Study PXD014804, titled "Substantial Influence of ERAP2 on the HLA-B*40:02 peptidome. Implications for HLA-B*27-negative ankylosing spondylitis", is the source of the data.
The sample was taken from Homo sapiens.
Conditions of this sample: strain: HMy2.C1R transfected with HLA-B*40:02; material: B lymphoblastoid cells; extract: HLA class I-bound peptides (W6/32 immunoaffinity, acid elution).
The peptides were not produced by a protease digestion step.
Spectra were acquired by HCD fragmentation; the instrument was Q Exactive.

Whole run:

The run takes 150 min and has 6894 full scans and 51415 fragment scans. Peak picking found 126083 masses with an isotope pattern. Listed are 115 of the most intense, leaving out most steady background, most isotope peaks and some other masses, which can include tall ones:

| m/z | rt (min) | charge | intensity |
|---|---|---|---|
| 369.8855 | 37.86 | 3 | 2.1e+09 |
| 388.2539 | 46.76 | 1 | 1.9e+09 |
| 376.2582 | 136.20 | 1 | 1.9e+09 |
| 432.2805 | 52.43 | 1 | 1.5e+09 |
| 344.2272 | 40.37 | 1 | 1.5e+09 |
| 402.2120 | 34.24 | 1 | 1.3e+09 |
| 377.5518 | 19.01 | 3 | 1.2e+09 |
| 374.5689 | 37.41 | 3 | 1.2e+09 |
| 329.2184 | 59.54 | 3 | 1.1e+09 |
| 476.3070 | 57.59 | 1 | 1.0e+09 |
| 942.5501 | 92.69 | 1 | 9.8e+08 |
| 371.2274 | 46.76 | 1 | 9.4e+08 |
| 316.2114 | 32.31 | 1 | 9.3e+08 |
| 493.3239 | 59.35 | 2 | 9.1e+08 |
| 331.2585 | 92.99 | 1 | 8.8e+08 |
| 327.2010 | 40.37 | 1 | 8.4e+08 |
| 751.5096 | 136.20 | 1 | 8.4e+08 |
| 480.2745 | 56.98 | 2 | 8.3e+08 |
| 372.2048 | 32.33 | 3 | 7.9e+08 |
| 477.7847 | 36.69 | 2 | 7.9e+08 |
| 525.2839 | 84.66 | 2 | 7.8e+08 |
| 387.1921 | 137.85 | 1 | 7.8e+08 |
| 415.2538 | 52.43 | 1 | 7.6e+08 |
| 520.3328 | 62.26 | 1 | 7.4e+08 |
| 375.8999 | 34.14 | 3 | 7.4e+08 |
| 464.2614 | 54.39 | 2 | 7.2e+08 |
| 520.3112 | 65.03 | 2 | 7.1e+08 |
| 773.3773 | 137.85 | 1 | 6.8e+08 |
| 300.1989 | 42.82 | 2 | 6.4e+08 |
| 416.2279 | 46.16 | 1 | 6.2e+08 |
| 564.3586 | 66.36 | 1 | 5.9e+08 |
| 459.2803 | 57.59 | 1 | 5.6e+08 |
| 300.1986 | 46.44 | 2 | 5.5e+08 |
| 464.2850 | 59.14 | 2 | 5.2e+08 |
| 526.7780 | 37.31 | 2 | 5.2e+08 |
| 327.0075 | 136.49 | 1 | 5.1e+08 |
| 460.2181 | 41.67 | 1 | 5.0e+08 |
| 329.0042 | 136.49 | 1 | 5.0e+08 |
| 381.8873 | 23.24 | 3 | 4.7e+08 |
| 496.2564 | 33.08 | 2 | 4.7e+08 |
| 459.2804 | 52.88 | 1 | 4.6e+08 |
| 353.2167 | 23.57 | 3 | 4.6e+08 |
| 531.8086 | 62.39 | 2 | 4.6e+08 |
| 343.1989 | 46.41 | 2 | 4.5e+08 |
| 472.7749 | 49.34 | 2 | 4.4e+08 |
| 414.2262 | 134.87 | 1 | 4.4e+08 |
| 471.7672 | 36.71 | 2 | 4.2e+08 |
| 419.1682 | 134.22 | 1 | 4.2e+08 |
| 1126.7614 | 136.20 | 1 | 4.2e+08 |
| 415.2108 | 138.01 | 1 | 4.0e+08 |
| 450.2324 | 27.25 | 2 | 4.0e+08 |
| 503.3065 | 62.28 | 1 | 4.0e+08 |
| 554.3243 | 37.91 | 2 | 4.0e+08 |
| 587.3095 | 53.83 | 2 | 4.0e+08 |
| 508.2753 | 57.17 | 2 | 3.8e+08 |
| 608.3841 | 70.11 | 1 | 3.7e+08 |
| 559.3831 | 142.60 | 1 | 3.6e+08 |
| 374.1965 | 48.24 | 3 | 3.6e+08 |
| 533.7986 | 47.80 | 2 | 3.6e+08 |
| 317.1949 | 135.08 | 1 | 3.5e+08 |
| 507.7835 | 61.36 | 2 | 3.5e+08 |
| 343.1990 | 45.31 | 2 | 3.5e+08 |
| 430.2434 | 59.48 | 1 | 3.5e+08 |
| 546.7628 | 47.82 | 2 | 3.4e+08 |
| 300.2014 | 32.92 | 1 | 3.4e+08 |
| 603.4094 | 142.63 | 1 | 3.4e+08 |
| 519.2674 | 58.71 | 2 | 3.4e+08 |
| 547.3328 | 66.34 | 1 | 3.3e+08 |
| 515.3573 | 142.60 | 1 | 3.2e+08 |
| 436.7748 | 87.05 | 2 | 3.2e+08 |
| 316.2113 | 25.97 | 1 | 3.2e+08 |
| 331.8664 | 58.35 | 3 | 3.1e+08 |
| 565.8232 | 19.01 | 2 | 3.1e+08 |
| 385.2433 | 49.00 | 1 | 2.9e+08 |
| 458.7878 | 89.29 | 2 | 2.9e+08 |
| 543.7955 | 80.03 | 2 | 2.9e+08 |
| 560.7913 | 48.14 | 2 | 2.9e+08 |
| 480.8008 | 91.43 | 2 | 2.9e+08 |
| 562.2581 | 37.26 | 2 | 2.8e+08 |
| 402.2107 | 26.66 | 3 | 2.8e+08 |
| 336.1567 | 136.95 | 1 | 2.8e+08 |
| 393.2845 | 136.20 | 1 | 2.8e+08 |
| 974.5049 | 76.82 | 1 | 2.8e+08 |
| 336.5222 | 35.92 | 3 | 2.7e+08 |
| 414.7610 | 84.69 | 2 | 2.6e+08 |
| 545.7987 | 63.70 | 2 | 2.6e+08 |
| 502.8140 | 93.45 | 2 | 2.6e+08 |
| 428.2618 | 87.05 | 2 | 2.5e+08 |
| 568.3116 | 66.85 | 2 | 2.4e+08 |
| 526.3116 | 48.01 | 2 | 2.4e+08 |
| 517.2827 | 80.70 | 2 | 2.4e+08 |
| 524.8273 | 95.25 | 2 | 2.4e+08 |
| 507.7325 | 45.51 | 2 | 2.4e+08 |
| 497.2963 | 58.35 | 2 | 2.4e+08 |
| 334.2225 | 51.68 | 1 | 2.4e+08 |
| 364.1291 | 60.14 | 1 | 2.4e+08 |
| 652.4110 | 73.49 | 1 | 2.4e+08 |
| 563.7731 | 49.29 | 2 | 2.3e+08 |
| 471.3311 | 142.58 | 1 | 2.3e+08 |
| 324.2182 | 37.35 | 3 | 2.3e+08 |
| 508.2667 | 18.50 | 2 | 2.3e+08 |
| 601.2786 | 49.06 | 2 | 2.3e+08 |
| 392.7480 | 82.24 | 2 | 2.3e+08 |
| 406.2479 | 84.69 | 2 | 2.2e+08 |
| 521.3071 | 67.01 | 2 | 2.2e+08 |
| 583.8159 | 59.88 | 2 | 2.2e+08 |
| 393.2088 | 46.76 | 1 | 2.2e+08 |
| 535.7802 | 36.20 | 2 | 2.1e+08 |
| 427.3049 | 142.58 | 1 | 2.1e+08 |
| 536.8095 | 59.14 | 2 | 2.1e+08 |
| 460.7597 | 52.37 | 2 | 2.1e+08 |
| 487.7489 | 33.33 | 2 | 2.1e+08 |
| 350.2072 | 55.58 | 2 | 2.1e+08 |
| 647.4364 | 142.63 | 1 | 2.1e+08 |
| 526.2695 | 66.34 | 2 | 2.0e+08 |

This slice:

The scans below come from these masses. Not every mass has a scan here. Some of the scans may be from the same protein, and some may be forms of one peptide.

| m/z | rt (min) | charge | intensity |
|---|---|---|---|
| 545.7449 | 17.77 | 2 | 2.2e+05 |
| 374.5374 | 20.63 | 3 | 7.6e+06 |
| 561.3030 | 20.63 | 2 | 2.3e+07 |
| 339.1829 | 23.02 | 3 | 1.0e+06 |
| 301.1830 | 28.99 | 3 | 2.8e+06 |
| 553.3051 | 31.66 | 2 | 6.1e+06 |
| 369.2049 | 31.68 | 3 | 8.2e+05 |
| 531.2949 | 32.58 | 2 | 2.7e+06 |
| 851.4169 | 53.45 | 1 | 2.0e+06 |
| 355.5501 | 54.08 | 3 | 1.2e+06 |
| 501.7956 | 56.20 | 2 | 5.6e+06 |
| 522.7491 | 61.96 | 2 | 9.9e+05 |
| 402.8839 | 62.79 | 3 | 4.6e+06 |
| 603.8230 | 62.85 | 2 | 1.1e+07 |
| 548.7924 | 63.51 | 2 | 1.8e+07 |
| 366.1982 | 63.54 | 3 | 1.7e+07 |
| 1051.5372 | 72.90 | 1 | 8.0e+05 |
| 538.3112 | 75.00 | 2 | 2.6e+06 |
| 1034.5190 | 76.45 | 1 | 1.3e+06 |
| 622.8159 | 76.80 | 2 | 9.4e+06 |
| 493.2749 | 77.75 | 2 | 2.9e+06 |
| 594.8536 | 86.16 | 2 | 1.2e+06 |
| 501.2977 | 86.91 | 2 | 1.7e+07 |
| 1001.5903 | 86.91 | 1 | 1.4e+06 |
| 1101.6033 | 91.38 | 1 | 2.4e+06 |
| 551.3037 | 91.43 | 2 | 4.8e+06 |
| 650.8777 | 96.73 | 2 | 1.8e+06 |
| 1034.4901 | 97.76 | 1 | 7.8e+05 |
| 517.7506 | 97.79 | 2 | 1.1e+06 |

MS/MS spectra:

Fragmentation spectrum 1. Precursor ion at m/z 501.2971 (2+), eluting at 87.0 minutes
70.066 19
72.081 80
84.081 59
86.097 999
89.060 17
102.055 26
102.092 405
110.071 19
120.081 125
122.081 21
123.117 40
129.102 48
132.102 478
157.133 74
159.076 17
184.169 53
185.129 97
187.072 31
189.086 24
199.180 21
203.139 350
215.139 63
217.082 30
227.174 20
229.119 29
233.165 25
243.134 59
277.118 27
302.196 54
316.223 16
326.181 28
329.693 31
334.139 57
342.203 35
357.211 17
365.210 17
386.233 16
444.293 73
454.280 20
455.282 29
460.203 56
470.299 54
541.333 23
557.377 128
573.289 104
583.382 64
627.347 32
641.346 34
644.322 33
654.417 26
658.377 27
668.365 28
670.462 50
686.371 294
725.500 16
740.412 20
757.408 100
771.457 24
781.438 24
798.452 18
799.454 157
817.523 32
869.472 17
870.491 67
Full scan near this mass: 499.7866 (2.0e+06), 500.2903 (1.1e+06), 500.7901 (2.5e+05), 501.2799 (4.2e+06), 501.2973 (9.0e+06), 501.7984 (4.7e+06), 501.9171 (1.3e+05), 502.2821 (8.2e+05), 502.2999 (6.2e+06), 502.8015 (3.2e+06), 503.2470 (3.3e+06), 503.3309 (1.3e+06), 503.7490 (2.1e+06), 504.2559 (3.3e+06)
Likeliest peptide: SEKDLILAL (highly likely, 85%); else SELKDLLAL (less likely, 10%)
More than one sequence is compatible with the scan.
Source protein: Voltage-gated purine nucleotide uniporter SLC17A9 (SLC17A9, Q9BYT1)
Annotated peaks, assuming the first: y1 +L 132.102 | y2 +A 203.139 | y3 +L 316.223 | b2 +SE 217.082 | b4 +KD 460.203 | b5 +L 573.289 | b6 +I 686.371 | b7 +L 799.454 | b8 +A 870.491 | y2-H2O 185.129 | b6-H2O 668.365 | b7-H2O 781.438 | a2 189.086 | a6 658.377 | a7 771.457 | internal LI-CO 199.180 | internal LI 227.174 | internal DL 229.119 | internal DLI 342.203 | internal KDL 357.211 | internal KDLI 470.299 | immonium K-NH3 84.081 | immonium L/I 86.097 | immonium E 102.055

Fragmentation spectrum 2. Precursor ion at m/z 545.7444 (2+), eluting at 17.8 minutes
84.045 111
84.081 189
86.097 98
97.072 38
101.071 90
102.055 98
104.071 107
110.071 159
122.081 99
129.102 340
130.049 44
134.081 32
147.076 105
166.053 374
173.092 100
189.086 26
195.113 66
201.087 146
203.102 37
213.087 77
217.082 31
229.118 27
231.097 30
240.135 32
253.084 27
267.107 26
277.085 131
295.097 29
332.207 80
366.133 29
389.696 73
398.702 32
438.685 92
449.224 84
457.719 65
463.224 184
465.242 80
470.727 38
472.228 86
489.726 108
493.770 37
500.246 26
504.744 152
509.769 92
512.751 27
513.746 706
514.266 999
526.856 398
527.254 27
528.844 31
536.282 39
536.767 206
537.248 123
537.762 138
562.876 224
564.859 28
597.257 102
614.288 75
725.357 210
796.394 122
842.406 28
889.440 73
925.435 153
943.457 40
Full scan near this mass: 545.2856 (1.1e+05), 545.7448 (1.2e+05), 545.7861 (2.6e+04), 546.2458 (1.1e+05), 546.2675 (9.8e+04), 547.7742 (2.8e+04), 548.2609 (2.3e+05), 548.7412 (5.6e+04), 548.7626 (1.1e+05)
Likeliest peptide: [Gln->pyro-Glu]-QEREAKAEM[Oxidation] (almost certain, 99%)
Source protein: Coatomer subunit delta (ARCN1, P48444)
Annotated peaks: y1 +M[Oxidation] 166.053 | y2 +E 295.097 | y3 +A 366.133 | b5 597.257 | b6 +K 725.357 | b7 +A 796.394 | b7 2+ 398.702 | b8 +E 925.435 | b8 2+ 463.224 | y2-CH4SO 231.097 | y2-H2O 277.085 | b7-H2O 2+ 389.696 | a1 84.045 | a2 213.087 | prec-CH4SO 2+ 513.746 | immonium K-NH3 84.081 | immonium Q 101.071 | immonium E 102.055

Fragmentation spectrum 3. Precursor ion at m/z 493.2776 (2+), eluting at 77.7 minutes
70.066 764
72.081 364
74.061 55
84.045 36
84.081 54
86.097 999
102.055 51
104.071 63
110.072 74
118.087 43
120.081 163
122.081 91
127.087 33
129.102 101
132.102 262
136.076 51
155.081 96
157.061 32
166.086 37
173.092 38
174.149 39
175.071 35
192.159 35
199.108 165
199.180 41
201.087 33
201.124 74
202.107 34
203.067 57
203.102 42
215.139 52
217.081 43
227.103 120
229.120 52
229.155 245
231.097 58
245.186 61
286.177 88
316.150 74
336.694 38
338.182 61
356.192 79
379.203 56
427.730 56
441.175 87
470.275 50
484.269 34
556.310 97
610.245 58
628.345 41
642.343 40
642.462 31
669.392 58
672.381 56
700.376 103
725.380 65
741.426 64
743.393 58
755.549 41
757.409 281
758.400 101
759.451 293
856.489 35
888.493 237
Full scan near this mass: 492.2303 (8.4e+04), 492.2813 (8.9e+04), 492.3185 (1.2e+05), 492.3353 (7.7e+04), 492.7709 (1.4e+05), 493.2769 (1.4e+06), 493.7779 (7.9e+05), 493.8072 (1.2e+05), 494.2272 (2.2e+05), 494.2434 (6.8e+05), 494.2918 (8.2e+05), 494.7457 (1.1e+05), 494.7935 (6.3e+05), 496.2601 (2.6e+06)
Likeliest peptide: PEFRGLGPL (almost certain, 99%)
Source protein: Coatomer subunit gamma-1 (COPG1, Q9Y678)
Annotated peaks: y1 +L 132.102 | y2 +P 229.155 | y3 +G 286.177 | y7 759.451 | y8 +E 888.493 | b2 +PE 227.103 | b6 700.376 | b7 2+ +G 379.203 | b8 2+ +P 427.730 | a2 199.108 | a6 672.381 | prec-H2O 2+ 484.269 | internal GP-CO 127.087 | internal GP 155.081 | immonium P 70.066 | immonium E-H2O 84.045 | immonium L/I 86.097 | immonium E 102.055 | immonium F 120.081

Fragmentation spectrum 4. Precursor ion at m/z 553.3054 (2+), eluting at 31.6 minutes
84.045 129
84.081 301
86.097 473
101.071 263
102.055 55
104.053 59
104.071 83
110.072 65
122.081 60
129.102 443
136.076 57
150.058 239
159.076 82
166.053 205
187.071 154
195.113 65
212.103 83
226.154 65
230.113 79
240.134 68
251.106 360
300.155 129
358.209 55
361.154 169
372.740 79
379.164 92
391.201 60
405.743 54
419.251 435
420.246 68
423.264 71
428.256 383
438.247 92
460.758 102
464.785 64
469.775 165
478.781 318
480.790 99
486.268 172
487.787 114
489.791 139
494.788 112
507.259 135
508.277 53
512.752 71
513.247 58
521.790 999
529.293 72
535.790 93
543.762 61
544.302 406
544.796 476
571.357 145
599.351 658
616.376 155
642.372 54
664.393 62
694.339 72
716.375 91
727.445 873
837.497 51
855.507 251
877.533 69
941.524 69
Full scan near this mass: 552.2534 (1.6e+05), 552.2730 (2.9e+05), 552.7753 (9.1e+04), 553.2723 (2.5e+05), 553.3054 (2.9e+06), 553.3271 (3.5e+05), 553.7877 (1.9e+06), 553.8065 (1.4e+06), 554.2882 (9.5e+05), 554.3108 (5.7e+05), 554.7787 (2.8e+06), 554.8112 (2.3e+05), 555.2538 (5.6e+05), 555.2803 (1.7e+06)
Likeliest peptide: RETVIKQTM (almost certain, 99%)
Source protein: Translation machinery-associated protein 16 (TMA16, Q96EY4)
Annotated peaks: y1 +M 150.058 | y2 +T 251.106 | y3 +Q 379.164 | y4 +K 507.259 | b4 486.268 | b5 +I 599.351 | b6 +K 727.445 | b7 +Q 855.507 | b7 2+ 428.256 | b8 2+ +T 478.781 | y3-H2O 361.154 | b7-H2O 837.497 | b7-H2O 2+ 419.251 | b8-H2O 2+ 469.775 | a5 571.357 | prec-H2O 2+ 544.302 | prec-NH3 2+ 544.796 | internal QT-H2O 212.103 | internal QT 230.113 | internal KQT 358.209 | immonium E-H2O 84.045 | immonium K-NH3 84.081 | immonium L/I 86.097 | immonium Q 101.071 | immonium E 102.055 | immonium M 104.053

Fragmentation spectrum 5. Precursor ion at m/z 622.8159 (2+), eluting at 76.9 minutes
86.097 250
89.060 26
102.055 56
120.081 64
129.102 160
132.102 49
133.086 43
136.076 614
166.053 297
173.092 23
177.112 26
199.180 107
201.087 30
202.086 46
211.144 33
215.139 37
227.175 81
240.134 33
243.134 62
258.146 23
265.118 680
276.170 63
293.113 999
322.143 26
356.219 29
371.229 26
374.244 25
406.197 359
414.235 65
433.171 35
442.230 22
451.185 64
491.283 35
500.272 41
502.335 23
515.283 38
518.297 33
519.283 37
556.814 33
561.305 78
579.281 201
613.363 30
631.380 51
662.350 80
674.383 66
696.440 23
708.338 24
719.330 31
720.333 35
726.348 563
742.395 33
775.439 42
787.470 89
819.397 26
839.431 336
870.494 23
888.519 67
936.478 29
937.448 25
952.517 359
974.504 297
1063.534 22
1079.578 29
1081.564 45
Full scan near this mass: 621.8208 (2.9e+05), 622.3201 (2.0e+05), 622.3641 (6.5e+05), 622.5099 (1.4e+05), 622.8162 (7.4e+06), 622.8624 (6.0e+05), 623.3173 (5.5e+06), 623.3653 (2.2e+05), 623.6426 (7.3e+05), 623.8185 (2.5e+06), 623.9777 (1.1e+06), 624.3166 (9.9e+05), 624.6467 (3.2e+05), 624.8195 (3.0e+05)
Likeliest peptide: YELLFKEGVM[Oxidation] (almost certain, 99%)
Source protein: Small ribosomal subunit protein eS10 (RPS10, P46783)
Annotated peaks: y1 +M[Oxidation] 166.053 | y2 +V 265.118 | y3 +G 322.143 | y4 +E 451.185 | y5 +K 579.281 | y6 +F 726.348 | y7 +L 839.431 | y8 +L 952.517 | y9 +E 1081.564 | b2 +YE 293.113 | b3 +L 406.197 | b4 +L 519.283 | b9 1079.578 | y3-CH4SO 258.146 | y4-H2O 433.171 | y5-CH4SO 515.283 | y6-CH4SO 662.350 | y6-H2O 708.338 | y7-CH4SO 775.439 | y8-CH4SO 888.519 | a4 491.283 | internal LL-CO 199.180 | internal EL-CO 215.139 | internal LL 227.175 | internal EL 243.134 | internal FK 276.170 | internal ELL 356.219 | internal LLF 374.244 | internal KEGV 414.235 | internal LFKE 518.297 | immonium L/I 86.097 | immonium E 102.055 | immonium F 120.081 | immonium Y 136.076

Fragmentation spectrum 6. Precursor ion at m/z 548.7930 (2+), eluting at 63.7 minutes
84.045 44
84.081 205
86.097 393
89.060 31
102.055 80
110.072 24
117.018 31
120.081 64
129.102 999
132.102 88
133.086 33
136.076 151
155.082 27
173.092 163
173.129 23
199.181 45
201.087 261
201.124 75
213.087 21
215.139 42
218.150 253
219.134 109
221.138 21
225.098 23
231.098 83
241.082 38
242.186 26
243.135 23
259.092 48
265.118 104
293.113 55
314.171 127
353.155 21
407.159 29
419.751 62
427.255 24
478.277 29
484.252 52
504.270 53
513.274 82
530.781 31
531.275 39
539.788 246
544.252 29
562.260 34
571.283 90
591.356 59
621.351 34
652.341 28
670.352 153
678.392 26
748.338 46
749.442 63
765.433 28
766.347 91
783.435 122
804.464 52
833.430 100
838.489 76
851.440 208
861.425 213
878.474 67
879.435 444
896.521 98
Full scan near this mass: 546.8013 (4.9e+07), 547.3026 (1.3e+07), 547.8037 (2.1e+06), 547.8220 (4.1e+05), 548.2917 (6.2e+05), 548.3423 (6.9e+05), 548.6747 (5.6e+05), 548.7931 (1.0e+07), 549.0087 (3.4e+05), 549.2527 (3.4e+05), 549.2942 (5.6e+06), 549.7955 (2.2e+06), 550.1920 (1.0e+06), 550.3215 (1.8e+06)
Likeliest peptide: EEFRFGIKA (almost certain, 99%)
Source protein: HAUS augmin-like complex subunit 1 (HAUS1, Q96CS2)
Annotated peaks: y2 +KA 218.150 | y7 838.489 | y7 2+ 419.751 | b2 +EE 259.092 | b4 +FR 562.260 | b6 +FG 766.347 | b7 +I 879.435 | b8 2+ +K 504.270 | y2-NH3 201.124 | b2-H2O 241.082 | b4-H2O 544.252 | b6-H2O 748.338 | b7-H2O 861.425 | a1 102.055 | a2 231.098 | a7 851.440 | prec-H2O 2+ 539.788 | immonium E-H2O 84.045 | immonium K-NH3 84.081 | immonium L/I 86.097 | immonium F 120.081

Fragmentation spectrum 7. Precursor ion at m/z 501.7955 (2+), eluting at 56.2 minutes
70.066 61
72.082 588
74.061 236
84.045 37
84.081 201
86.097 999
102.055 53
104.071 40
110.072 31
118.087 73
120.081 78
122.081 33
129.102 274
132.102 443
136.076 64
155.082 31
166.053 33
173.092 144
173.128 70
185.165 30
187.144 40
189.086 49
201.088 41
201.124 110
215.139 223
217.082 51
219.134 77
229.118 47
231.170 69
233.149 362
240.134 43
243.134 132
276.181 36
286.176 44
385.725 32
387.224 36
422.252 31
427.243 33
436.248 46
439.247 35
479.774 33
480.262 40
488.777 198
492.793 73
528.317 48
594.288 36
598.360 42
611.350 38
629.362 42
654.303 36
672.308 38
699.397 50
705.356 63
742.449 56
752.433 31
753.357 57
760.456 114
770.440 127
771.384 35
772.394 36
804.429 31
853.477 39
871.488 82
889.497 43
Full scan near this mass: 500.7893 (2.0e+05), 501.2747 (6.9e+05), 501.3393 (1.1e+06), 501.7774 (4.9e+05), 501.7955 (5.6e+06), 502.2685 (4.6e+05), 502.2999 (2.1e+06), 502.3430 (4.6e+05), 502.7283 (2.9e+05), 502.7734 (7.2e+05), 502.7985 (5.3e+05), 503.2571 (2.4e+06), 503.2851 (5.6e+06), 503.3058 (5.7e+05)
Likeliest peptide: LEKNLTATL (almost certain, 99%)
Source protein: HAUS augmin-like complex subunit 1 (HAUS1, Q96CS2)
Annotated peaks: y1 +L 132.102 | y2 +T 233.149 | y7 760.456 | y8 +E 889.497 | b2 +LE 243.134 | b5 +KNL 598.360 | b6 +T 699.397 | b7 +A 770.440 | b7 2+ 385.725 | b8 +T 871.488 | b8 2+ 436.248 | y3-H2O 286.176 | y4-H2O 387.224 | y7-H2O 742.449 | b7-H2O 752.433 | b8-H2O 853.477 | b8-H2O 2+ 427.243 | a2 215.139 | prec-H2O 2+ 492.793 | internal TA-H2O 155.082 | internal TA 173.092 | immonium T 74.061 | immonium E-H2O 84.045 | immonium K-NH3 84.081 | immonium L/I 86.097 | immonium E 102.055

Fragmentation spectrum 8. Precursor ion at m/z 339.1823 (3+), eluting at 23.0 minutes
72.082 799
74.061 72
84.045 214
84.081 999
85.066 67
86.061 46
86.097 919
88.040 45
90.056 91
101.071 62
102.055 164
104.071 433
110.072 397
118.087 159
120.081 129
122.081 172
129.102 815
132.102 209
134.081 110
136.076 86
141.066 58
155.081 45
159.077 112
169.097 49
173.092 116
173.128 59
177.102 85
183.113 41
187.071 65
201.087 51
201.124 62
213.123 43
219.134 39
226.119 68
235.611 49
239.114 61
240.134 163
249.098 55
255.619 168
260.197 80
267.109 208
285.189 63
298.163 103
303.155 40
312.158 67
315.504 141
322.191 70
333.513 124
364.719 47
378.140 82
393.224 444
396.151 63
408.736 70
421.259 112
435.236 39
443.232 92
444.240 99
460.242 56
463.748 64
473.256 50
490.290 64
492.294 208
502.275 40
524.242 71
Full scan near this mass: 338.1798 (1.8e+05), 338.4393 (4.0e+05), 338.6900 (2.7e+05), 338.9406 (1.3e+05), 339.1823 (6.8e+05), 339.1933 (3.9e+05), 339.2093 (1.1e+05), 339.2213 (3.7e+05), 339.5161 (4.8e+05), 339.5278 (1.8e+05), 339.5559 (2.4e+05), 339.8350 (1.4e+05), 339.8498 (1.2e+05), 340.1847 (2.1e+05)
Likeliest peptide: HEEKVFRA (almost certain, 99%)
Source protein: Coatomer subunit delta (ARCN1, P48444)
Annotated peaks: y1 +A 90.056 | y3 +FR 393.224 | y4 +V 492.294 | b2 +HE 267.109 | b3 +E 396.151 | b4 +K 524.242 | b5 2+ +V 312.158 | b7 2+ +FR 463.748 | b2-H2O 249.098 | b3-H2O 378.140 | b5-H2O 2+ 303.155 | a2 239.114 | prec-NH3 3+ 333.513 | immonium V 72.082 | immonium E-H2O 84.045 | immonium K-NH3 84.081 | immonium E 102.055 | immonium H 110.072 | immonium F 120.081

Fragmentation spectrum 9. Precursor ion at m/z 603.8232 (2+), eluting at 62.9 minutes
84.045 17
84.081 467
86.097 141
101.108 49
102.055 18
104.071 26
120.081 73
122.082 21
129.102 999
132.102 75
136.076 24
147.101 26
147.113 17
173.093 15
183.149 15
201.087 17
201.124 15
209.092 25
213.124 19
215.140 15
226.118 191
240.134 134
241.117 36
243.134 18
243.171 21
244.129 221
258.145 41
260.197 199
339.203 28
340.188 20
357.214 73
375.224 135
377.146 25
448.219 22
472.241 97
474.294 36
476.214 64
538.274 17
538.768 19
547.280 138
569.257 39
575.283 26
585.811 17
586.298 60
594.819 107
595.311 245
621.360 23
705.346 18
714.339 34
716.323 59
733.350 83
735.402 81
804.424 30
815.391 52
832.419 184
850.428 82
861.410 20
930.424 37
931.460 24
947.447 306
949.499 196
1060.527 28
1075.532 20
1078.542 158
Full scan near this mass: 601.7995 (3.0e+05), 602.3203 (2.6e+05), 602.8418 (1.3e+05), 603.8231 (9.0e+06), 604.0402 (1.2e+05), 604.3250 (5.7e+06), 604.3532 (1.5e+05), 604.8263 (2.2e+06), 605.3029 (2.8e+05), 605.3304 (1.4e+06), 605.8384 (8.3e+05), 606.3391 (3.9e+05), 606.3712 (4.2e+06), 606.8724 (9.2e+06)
Likeliest peptide: KEVDNFVDKL (almost certain, 99%)
Source protein: Coatomer subunit delta (ARCN1, P48444)
Annotated peaks: y1 +L 132.102 | y2 +K 260.197 | y3 +D 375.224 | y4 +V 474.294 | y5 +F 621.360 | y6 +N 735.402 | y7 +D 850.428 | y8 +V 949.499 | y9 +E 1078.542 | b2 +KE 258.145 | b3 +V 357.214 | b4 +D 472.241 | b6 +NF 733.350 | b7 +V 832.419 | b8 +D 947.447 | b9 +K 1075.532 | b9 2+ 538.274 | y2-NH3 243.171 | y9-H2O 1060.527 | b2-H2O 240.134 | b2-NH3 241.117 | b3-H2O 339.203 | b3-NH3 340.188 | b5-NH3 569.257 | b6-NH3 716.323 | b7-NH3 815.391 | b8-NH3 930.424 | a1 101.108 | a7 804.424 | prec-H2O 2+ 594.819 | prec-NH3 2+ 595.311 | internal DK 244.129 | internal DNF 377.146 | internal VDNF 476.214 | immonium E-H2O 84.045 | immonium K-NH3 84.081 | immonium L/I 86.097 | immonium E 102.055 | immonium F 120.081

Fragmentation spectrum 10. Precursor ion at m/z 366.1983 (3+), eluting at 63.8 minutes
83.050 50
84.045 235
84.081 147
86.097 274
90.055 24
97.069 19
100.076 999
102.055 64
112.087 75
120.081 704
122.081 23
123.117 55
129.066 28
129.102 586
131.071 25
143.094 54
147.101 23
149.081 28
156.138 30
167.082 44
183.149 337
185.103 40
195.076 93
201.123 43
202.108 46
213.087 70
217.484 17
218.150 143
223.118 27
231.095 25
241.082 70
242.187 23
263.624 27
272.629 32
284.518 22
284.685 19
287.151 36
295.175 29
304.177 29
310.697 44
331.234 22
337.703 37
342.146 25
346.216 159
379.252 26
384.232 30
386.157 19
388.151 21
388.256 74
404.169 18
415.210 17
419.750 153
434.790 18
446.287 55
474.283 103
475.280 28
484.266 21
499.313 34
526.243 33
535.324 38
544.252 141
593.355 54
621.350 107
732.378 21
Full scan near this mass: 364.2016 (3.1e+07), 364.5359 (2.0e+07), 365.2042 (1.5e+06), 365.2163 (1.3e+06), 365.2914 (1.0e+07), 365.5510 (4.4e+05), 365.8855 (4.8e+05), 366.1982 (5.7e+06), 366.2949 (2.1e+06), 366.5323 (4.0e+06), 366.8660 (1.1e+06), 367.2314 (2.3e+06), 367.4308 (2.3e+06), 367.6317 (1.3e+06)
Likeliest peptide: EEFRFGIKA (almost certain, 99%)
Source protein: HAUS augmin-like complex subunit 1 (HAUS1, Q96CS2)
Annotated peaks: y1 +A 90.055 | y2 +K 218.150 | y3 +I 331.234 | y4 +G 388.256 | y5 +F 535.324 | y6 2+ +R 346.216 | y7 2+ +F 419.750 | y2-NH3 201.123 | y6-NH3 2+ 337.703 | b2-H2O 241.082 | b3-H2O 388.151 | b4-H2O 544.252 | b4-H2O 2+ 272.629 | a1 102.055 | a2 231.095 | internal RFGI 474.283 | immonium E-H2O 84.045 | immonium K-NH3 84.081 | immonium L/I 86.097 | immonium R-NH3 112.087 | immonium F 120.081

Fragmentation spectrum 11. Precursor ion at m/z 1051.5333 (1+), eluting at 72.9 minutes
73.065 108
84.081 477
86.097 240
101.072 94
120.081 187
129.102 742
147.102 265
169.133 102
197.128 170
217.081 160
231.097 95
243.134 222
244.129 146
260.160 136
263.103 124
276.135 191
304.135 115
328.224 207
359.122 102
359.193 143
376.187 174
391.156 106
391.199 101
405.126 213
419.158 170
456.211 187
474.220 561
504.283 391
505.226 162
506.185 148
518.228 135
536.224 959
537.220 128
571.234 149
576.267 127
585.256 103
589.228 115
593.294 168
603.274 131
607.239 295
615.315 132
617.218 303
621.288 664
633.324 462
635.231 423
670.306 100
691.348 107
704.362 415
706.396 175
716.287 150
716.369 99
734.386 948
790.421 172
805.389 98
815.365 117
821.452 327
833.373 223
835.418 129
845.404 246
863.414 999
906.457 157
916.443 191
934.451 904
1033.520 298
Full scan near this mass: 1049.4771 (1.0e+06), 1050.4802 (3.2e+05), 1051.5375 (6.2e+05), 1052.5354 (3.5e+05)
Likeliest peptide: TEKDFLEAV (almost certain, 99%)
Source protein: 26S proteasome regulatory subunit 7 (PSMC2, P35998)
Annotated peaks: b2 +TE 231.097 | b3 +K 359.193 | b4 +D 474.220 | b5 +F 621.288 | b7 +LE 863.414 | b8 +A 934.451 | b4-H2O 456.211 | b5-H2O 603.274 | b7-H2O 845.404 | b8-H2O 916.443 | a5 593.294 | a7 835.418 | a8 906.457 | prec-H2O 1033.520 | internal DFL 376.187 | internal KDF 391.199 | internal KDFL 504.283 | internal DFLE 505.226 | immonium K-NH3 84.081 | immonium L/I 86.097 | immonium F 120.081

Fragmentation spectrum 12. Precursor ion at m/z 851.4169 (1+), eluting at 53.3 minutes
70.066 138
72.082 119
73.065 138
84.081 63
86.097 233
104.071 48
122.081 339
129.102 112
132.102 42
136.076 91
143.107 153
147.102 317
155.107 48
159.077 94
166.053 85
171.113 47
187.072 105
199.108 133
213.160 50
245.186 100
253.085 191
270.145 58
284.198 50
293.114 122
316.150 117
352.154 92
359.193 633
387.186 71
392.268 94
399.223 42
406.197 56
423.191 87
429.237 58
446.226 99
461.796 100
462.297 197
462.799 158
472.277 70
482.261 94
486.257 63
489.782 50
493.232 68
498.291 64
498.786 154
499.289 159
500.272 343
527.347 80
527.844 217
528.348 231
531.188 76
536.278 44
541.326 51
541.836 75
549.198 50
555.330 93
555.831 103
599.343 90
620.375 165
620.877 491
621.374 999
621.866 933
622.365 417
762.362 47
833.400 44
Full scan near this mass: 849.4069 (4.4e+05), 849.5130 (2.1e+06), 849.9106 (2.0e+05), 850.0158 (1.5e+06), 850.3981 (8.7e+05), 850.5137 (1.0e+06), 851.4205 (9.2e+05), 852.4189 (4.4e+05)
Likeliest peptide: TDVLAVSM[Oxidation] (almost certain, 99%)
Source protein: Integrator complex subunit 1 (INTS1, Q8N201)
Annotated peaks: y1 +M[Oxidation] 166.053 | y2 +S 253.085 | y3 +V 352.154 | y4 +A 423.191 | y5 +L 536.278 | b3 +TDV 316.150 | b4 +L 429.237 | b5 +A 500.272 | b6 +V 599.343 | y4-CH4SO 359.193 | b5-H2O 482.261 | a5 472.277 | prec-H2O 833.400 | immonium V 72.082 | immonium L/I 86.097

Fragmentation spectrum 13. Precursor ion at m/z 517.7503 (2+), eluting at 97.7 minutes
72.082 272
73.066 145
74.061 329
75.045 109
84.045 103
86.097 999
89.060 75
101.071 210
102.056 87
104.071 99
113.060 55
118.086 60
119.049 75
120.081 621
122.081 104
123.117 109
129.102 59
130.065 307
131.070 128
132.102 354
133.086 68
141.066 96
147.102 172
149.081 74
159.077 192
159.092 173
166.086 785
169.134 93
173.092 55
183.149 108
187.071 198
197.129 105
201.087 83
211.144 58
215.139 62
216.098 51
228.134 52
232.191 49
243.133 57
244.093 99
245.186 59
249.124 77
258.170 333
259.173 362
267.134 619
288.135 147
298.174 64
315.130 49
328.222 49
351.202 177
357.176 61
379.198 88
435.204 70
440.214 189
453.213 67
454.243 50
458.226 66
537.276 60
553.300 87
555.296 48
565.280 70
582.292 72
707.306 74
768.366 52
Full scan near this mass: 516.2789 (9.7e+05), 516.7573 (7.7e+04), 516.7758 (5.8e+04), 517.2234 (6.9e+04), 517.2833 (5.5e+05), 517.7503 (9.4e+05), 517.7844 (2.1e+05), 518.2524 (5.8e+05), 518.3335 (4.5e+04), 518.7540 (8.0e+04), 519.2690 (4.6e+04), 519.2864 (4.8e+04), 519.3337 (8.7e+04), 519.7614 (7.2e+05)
Likeliest peptide: GEQGPIWTF (almost certain, 99%)
Source protein: Serine/threonine-protein kinase 25 (STK25, O00506)
Annotated peaks: y1 +F 166.086 | y2 +T 267.134 | y3 +W 453.213 | b2 +GE 187.071 | b3 +Q 315.130 | b6 +GPI 582.292 | b7 +W 768.366 | y2-H2O 249.124 | y3-H2O 435.204 | a2 159.077 | internal PI-CO 183.149 | internal PI 211.144 | internal WT 288.135 | internal GPIW 454.243 | immonium T 74.061 | immonium E-H2O 84.045 | immonium L/I 86.097 | immonium Q 101.071 | immonium E 102.056 | immonium F 120.081 | immonium W 159.092

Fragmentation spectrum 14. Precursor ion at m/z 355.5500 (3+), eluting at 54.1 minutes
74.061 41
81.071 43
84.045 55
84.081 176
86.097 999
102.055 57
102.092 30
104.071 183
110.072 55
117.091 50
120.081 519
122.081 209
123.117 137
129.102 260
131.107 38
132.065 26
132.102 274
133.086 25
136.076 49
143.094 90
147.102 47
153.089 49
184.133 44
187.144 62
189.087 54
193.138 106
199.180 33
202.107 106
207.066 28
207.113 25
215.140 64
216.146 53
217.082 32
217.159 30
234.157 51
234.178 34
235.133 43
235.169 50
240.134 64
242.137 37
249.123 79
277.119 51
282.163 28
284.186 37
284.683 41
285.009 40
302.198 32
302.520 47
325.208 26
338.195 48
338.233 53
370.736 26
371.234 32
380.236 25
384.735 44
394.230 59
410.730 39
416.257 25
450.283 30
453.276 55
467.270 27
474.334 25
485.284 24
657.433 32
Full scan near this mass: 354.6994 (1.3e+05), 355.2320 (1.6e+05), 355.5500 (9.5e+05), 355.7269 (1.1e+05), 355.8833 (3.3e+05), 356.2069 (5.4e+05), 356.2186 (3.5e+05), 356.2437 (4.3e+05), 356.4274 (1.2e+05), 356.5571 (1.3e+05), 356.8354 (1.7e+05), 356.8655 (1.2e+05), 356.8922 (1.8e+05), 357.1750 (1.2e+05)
Likeliest peptide: FEKSVKTLL (more likely than not, 65%)
Source protein: Importin-13 (IPO13, O94829), if the peptide is right
Annotated peaks: y1 +L 132.102 | y4 +KTL 474.334 | b2 +FE 277.119 | b7 2+ 410.730 | b8 2+ +L 467.270 | y8-H2O 2+ 450.283 | a2 249.123 | immonium T 74.061 | immonium E-H2O 84.045 | immonium K-NH3 84.081 | immonium L/I 86.097 | immonium E 102.055 | immonium F 120.081

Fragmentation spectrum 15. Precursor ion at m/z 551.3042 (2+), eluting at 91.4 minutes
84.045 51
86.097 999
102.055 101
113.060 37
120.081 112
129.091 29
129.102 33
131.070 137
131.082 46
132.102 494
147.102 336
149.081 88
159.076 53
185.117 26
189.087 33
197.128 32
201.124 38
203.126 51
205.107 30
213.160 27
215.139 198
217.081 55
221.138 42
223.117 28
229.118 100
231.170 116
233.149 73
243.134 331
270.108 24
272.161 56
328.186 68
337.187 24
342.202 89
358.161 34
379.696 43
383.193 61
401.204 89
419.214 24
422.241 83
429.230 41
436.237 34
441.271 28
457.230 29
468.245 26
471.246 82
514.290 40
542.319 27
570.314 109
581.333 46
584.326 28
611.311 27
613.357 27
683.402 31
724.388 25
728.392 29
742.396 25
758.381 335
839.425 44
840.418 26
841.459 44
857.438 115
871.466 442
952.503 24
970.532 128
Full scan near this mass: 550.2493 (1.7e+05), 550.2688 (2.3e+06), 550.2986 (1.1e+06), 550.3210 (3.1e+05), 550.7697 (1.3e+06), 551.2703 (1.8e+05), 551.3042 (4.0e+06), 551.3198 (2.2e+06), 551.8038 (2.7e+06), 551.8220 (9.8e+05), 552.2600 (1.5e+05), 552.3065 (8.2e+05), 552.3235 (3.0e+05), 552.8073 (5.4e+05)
Likeliest peptide: LEVEVIEGTL (almost certain, 99%)
Source protein: Multifunctional methyltransferase subunit TRM112-like protein (TRMT112, Q9UI30)
Annotated peaks: y1 +L 132.102 | y2 +T 233.149 | y4 +EG 419.214 | b2 +LE 243.134 | b3 +V 342.202 | b4 +E 471.246 | b5 +V 570.314 | b6 +I 683.402 | y3-H2O 272.161 | y4-H2O 401.204 | y5-H2O 514.290 | y6-H2O 613.357 | y7-H2O 742.396 | y8-H2O 841.459 | b9-H2O 952.503 | a2 215.139 | a5 542.319 | internal GT-CO 131.082 | internal GT 159.076 | internal EV-CO 201.124 | internal VI 213.160 | internal EV 229.118 | internal VEV 328.186 | internal EVE 358.161 | internal VEVI 441.271 | internal EVEV 457.230 | immonium E-H2O 84.045 | immonium L/I 86.097 | immonium E 102.055

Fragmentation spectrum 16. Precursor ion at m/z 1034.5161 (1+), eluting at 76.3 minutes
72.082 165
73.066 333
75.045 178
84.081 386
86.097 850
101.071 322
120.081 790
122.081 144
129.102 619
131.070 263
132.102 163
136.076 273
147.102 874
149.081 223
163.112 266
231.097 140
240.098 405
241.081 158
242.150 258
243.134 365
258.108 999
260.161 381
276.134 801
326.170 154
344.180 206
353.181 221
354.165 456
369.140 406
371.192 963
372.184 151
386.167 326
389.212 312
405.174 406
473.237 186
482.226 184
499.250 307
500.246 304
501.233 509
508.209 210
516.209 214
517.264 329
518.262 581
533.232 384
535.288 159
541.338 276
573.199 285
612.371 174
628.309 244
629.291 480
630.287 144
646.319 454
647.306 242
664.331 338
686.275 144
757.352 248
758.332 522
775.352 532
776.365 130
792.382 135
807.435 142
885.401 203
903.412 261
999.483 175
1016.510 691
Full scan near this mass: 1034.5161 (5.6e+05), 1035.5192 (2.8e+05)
Likeliest peptide: QEIFQEQL (almost certain, 99%)
Source protein: Coatomer subunit gamma-1 (COPG1, Q9Y678)
Annotated peaks: y1 +L 132.102 | y2 +Q 260.161 | y4 +QE 517.264 | y5 +F 664.331 | b2 +QE 258.108 | b3 +I 371.192 | b4 +F 518.262 | b5 +Q 646.319 | b7 +EQ 903.412 | y2-H2O 242.150 | y4-H2O 499.250 | y5-NH3 647.306 | b4-H2O 500.246 | b4-NH3 501.233 | b5-H2O 628.309 | b5-NH3 629.291 | b6-H2O 757.352 | b6-NH3 758.332 | a1 101.071 | prec-H2O 1016.510 | internal EI 243.134 | internal FQ 276.134 | internal QEQ 386.167 | internal FQE 405.174 | internal FQEQ 533.232 | immonium L/I 86.097 | immonium F 120.081

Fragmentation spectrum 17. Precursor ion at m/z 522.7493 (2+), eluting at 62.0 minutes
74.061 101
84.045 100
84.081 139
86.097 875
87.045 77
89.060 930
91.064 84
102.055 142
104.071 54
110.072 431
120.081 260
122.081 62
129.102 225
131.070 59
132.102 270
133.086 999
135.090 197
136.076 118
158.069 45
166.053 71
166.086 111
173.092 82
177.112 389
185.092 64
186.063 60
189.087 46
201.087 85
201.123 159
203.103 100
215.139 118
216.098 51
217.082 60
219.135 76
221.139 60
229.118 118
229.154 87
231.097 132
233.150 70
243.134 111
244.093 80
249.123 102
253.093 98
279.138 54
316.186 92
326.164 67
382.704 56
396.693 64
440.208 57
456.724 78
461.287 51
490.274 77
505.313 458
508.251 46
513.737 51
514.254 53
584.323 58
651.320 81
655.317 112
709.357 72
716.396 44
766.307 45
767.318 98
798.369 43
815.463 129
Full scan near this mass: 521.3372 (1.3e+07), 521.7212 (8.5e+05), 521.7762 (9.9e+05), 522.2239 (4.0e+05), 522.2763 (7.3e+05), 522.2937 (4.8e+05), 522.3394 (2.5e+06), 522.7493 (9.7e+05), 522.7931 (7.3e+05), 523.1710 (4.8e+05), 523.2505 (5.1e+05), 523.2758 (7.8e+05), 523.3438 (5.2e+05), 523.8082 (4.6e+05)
Likeliest peptide: HDVGVFHSF (highly likely, 90%)
Source protein: Period circadian protein homolog 2 (PER2, O15055)
Annotated peaks: y1 +F 166.086 | b2 +HD 253.093 | b5 +VGV 508.251 | b6 +F 655.317 | b7 2+ +H 396.693 | b8 2+ +S 440.208 | immonium H 110.072 | immonium F 120.081

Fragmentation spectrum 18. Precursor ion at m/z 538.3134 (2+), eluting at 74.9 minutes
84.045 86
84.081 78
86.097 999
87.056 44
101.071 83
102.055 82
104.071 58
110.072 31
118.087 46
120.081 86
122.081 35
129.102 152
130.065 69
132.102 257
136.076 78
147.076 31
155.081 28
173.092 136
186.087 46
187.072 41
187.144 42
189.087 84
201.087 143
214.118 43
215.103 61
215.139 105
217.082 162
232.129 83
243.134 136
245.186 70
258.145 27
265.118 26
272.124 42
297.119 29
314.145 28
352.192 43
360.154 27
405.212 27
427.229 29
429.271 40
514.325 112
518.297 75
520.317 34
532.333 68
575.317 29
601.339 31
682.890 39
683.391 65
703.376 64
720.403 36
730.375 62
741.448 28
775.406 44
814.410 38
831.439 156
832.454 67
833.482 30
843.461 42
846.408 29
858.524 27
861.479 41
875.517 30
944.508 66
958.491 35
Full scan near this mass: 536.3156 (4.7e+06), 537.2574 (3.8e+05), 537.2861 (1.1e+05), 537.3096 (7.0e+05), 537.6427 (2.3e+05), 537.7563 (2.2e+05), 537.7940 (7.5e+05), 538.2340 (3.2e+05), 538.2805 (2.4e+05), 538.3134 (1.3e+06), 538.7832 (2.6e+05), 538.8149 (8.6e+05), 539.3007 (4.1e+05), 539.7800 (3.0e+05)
Likeliest peptide: KEFIGQQLI (almost certain, 99%)
Source protein: Condensin complex subunit 3 (NCAPG, Q9BPX3)
Annotated peaks: y1 +I 132.102 | y2 +L 245.186 | b2 +KE 258.145 | b3 +F 405.212 | b4 +I 518.297 | b5 +G 575.317 | b6 +Q 703.376 | b6 2+ 352.192 | b7 +Q 831.439 | b7-NH3 814.410 | internal GQQ 314.145 | internal IGQQ 427.229 | immonium E-H2O 84.045 | immonium K-NH3 84.081 | immonium L/I 86.097 | immonium Q 101.071 | immonium E 102.055 | immonium F 120.081

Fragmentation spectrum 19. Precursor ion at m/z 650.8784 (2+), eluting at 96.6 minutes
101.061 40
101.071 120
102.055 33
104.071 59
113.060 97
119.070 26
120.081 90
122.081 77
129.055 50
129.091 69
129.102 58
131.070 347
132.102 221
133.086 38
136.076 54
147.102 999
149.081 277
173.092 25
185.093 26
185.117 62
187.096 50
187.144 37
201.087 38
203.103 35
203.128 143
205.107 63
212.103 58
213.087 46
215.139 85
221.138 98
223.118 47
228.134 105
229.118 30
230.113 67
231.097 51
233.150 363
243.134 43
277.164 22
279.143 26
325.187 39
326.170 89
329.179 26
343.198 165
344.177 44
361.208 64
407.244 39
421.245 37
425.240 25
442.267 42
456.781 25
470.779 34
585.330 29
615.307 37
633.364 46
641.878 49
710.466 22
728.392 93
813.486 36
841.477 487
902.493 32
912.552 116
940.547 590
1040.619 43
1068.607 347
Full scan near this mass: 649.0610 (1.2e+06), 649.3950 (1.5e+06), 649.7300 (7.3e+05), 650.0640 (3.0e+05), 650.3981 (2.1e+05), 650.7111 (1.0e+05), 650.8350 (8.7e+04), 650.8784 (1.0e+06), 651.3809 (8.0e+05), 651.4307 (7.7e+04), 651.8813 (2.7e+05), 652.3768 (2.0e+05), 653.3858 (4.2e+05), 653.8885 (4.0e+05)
Likeliest peptide: TELRDLLVQTL (almost certain, 99%)
Source protein: Centrosomal protein 43 (CEP43, O95684)
Annotated peaks: y1 +L 132.102 | y2 +T 233.150 | y3 +Q 361.208 | b2 +TE 231.097 | b5 +LRD 615.307 | b6 +L 728.392 | b7 +L 841.477 | b7 2+ 421.245 | b8 +V 940.547 | b8 2+ 470.779 | b9 +Q 1068.607 | b10 2+ +T 585.330 | y2-H2O 215.139 | y3-H2O 343.198 | y4-H2O 442.267 | b2-H2O 213.087 | b3-H2O 326.170 | a2 203.103 | a7 813.486 | a8 912.552 | prec-H2O 2+ 641.878 | internal QT-H2O 212.103 | internal VQ 228.134 | internal DL 229.118 | internal QT 230.113 | internal EL 243.134 | internal VQT 329.179 | immonium Q 101.071 | immonium E 102.055

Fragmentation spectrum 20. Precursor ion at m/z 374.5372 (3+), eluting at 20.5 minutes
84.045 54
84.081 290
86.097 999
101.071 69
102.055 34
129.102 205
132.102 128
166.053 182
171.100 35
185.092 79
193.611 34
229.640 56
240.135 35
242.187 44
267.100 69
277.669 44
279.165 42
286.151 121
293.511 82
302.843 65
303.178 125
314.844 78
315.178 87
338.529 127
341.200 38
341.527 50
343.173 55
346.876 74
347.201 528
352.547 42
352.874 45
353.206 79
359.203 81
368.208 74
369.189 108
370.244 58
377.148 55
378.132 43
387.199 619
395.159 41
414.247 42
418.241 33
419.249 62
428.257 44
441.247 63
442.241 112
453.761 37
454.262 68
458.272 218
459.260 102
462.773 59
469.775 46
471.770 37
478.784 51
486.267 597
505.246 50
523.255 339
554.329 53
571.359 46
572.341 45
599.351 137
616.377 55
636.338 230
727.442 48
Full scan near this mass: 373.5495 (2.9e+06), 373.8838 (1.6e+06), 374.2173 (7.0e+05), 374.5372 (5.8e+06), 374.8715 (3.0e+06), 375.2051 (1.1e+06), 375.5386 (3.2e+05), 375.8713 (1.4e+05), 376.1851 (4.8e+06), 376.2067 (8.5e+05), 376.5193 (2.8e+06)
Against scan 4, this peptide measures about 15.99 Da heavier. The peaks in common include scan 4's b4, b5, b6, b7 2+ and b8 2+. Shifted by that mass: that scan's y1 to 166.053, y2 to 267.100, y3 to 395.159, y4 to 523.255.
Likeliest peptide: RETVIKQTM[Oxidation] (almost certain, 99%)
Source protein: Translation machinery-associated protein 16 (TMA16, Q96EY4)
Annotated peaks: y1 +M[Oxidation] 166.053 | y2 +T 267.100 | y3 +Q 395.159 | y4 +K 523.255 | y5 +I 636.338 | y6 2+ +V 368.208 | b2 +RE 286.151 | b3 +T 387.199 | b4 +V 486.267 | b5 +I 599.351 | b6 +K 727.442 | b7 2+ +Q 428.257 | b8 2+ +T 478.784 | y3-H2O 377.148 | y3-NH3 378.132 | y4-H2O 505.246 | y5-CH4SO 572.341 | b3-H2O 369.189 | b7-H2O 2+ 419.249 | b8-H2O 2+ 469.775 | a3 359.203 | a4 458.272 | a5 571.359 | prec-CH4SO 3+ 353.206 | internal IK 242.187 | internal IKQ 370.244 | immonium E-H2O 84.045 | immonium K-NH3 84.081 | immonium L/I 86.097 | immonium Q 101.071 | immonium E 102.055

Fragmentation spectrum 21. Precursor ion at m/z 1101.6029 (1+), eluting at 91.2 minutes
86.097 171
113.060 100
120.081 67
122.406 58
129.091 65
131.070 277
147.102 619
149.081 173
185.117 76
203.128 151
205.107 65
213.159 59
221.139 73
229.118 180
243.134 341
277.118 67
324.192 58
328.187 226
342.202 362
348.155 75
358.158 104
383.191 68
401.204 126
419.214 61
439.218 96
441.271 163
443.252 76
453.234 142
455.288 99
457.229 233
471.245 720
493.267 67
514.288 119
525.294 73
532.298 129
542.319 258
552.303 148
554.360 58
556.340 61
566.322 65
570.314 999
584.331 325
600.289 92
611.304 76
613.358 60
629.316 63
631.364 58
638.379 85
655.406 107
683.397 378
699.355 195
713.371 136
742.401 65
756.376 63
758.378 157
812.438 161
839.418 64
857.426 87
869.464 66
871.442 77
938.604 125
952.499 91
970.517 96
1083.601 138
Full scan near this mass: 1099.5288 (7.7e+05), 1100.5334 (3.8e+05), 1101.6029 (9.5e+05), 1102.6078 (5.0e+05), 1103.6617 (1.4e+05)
The same neutral mass as scan 15, in a different charge state and at about the same time. The peaks in common include scan 15's b2, b3, b4, b5, b6 and y4.
Likeliest peptide: LEVEVIEGTL (almost certain, 99%)
Source protein: Multifunctional methyltransferase subunit TRM112-like protein (TRMT112, Q9UI30)
Annotated peaks: y4 419.214 | y5 +I 532.298 | y6 +V 631.364 | b2 +LE 243.134 | b3 +V 342.202 | b4 +E 471.245 | b5 +V 570.314 | b6 +I 683.397 | b7 +E 812.438 | b8 +G 869.464 | b9 +T 970.517 | y4-H2O 401.204 | y5-H2O 514.288 | y6-H2O 613.358 | y7-H2O 742.401 | b5-H2O 552.303 | b9-H2O 952.499 | a4 443.252 | a5 542.319 | a6 655.406 | prec-H2O 1083.601 | internal VI 213.159 | internal EV 229.118 | internal VEV 328.187 | internal EVE 358.158 | internal VEVI 441.271 | internal EVEV 457.229 | immonium L/I 86.097

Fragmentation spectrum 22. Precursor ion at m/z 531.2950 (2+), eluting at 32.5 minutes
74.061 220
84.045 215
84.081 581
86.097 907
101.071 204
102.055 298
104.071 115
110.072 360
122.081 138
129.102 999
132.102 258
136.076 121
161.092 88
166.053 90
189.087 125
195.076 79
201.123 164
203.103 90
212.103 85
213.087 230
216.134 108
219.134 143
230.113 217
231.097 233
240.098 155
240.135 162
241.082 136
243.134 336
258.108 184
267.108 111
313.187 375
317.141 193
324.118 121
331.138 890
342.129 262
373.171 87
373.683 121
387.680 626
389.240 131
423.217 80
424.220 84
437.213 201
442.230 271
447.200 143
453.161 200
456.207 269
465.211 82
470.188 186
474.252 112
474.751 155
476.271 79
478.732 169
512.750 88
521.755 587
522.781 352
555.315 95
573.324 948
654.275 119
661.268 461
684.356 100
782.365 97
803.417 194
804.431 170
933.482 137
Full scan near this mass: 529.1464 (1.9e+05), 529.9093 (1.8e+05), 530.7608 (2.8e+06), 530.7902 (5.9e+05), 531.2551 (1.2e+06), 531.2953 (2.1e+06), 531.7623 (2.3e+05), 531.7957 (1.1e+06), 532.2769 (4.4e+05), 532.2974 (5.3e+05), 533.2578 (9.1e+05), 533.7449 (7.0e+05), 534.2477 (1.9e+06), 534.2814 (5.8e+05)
Likeliest peptide: KEDLKQTSL (almost certain, 99%)
Source protein: Lysine-specific demethylase 3A (KDM3A, Q9Y4C1)
Annotated peaks: y1 +L 132.102 | y2 +S 219.134 | y7 804.431 | y8 +E 933.482 | b3 +KED 373.171 | y2-H2O 201.123 | b2-H2O 240.135 | prec-NH3 2+ 522.781 | immonium T 74.061 | immonium E-H2O 84.045 | immonium K-NH3 84.081 | immonium L/I 86.097 | immonium Q 101.071 | immonium E 102.055
Likely co-fragmented peptide: QETEPSKEL, 2+, precursor 530.76. Ions: b2 258.108 | y3 389.240 | y4 476.271 | y5 573.324 | y7 803.417

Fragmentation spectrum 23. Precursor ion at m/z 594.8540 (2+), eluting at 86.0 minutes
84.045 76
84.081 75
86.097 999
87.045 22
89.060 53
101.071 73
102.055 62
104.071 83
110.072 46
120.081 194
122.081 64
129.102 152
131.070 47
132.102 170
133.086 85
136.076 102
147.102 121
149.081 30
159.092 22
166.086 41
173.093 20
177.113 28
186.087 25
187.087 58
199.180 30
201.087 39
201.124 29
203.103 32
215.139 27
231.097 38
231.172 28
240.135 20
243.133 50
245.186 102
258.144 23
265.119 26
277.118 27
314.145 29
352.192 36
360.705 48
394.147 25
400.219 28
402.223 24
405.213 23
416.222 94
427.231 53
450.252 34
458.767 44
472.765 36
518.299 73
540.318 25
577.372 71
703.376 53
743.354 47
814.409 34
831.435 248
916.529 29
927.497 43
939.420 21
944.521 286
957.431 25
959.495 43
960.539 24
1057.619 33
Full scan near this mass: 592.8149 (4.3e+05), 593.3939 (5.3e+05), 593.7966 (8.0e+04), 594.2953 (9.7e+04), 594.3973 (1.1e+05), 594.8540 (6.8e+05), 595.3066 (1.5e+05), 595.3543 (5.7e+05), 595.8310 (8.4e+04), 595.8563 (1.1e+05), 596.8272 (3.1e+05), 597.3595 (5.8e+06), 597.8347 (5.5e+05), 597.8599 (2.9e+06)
Against scan 18, this peptide measures about 113.08 Da heavier. Shared peaks include scan 18's b2, b3, b4, b6, b6 2+, b7, y1 and y2.
Likeliest peptide: KEFIGQQLIL (almost certain, 99%)
Source protein: Condensin complex subunit 3 (NCAPG, Q9BPX3)
Annotated peaks: y1 +L 132.102 | y2 +I 245.186 | b2 +KE 258.144 | b3 +F 405.213 | b4 +I 518.299 | b6 +GQ 703.376 | b6 2+ 352.192 | b7 +Q 831.435 | b7 2+ 416.222 | b8 +L 944.521 | b8 2+ 472.765 | b2-H2O 240.135 | b7-NH3 814.409 | b8-NH3 927.497 | a8 916.529 | internal GQ 186.087 | internal EF 277.118 | internal GQQ 314.145 | internal IGQQ 427.231 | immonium E-H2O 84.045 | immonium K-NH3 84.081 | immonium L/I 86.097 | immonium Q 101.071 | immonium E 102.055 | immonium F 120.081

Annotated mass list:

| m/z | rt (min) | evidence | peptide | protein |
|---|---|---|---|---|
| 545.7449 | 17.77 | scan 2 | [Gln->pyro-Glu]-QEREAKAEM[Oxidation] | ARCN1 |
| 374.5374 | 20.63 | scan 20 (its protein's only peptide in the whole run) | RETVIKQTM[Oxidation] | TMA16 (rests on one peptide) |
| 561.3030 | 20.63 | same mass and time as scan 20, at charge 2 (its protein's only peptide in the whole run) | RETVIKQTM[Oxidation] | TMA16 (rests on one peptide) |
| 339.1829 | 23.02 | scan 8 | HEEKVFRA | ARCN1 |
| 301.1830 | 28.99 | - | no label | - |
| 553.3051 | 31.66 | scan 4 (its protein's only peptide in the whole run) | RETVIKQTM | TMA16 (rests on one peptide) |
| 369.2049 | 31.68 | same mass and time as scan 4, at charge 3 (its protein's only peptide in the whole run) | RETVIKQTM | TMA16 (rests on one peptide) |
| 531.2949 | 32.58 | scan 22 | KEDLKQTSL | KDM3A |
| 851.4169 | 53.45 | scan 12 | TDVLAVSM[Oxidation] | INTS1 |
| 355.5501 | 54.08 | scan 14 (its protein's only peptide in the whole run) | FEKSVKTLL (uncertain) | IPO13, if the peptide is right (rests on one peptide) |
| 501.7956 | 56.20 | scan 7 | LEKNLTATL | HAUS1 |
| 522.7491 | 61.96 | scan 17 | HDVGVFHSF | PER2 |
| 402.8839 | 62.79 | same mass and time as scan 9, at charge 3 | KEVDNFVDKL | ARCN1 |
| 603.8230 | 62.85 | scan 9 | KEVDNFVDKL | ARCN1 |
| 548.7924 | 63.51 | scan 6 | EEFRFGIKA | HAUS1 |
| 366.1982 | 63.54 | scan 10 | EEFRFGIKA | HAUS1 |
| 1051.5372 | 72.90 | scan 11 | TEKDFLEAV | PSMC2 |
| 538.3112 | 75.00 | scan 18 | KEFIGQQLI | NCAPG |
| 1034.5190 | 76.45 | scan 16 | QEIFQEQL | COPG1 |
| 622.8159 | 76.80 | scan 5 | YELLFKEGVM[Oxidation] | RPS10 |
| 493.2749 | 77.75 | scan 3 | PEFRGLGPL | COPG1 |
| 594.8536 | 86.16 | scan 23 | KEFIGQQLIL | NCAPG |
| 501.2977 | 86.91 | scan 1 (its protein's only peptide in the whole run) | SEKDLILAL | SLC17A9 (rests on one peptide) |
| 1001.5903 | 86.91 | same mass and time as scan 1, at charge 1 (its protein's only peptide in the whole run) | SEKDLILAL | SLC17A9 (rests on one peptide) |
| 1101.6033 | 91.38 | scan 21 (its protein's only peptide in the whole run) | LEVEVIEGTL | TRMT112 (rests on one peptide) |
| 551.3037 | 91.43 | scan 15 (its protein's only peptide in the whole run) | LEVEVIEGTL | TRMT112 (rests on one peptide) |
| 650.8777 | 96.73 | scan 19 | TELRDLLVQTL | CEP43 |
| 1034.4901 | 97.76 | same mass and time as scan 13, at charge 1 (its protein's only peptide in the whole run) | GEQGPIWTF | STK25 (rests on one peptide) |
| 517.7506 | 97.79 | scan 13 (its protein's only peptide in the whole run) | GEQGPIWTF | STK25 (rests on one peptide) |

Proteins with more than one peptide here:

- Scans 2, 8 and 9: 3 peptides of Coatomer subunit delta (ARCN1, P48444). These scans cover residues 139-146, 151-159 and 233-242 of its 511 residues.
- Scans 3 and 16: 2 peptides of Coatomer subunit gamma-1 (COPG1, Q9Y678). These scans cover residues 610-617 and 621-629 of its 874 residues.
- Scans 6, 7 and 10: 2 peptides of HAUS augmin-like complex subunit 1 (HAUS1, Q96CS2). These scans cover residues 143-151 and 190-198 of its 278 residues.
- Scans 18 and 23: 2 peptides of Condensin complex subunit 3 (NCAPG, Q9BPX3). These scans cover residues 398-407 of its 1015 residues.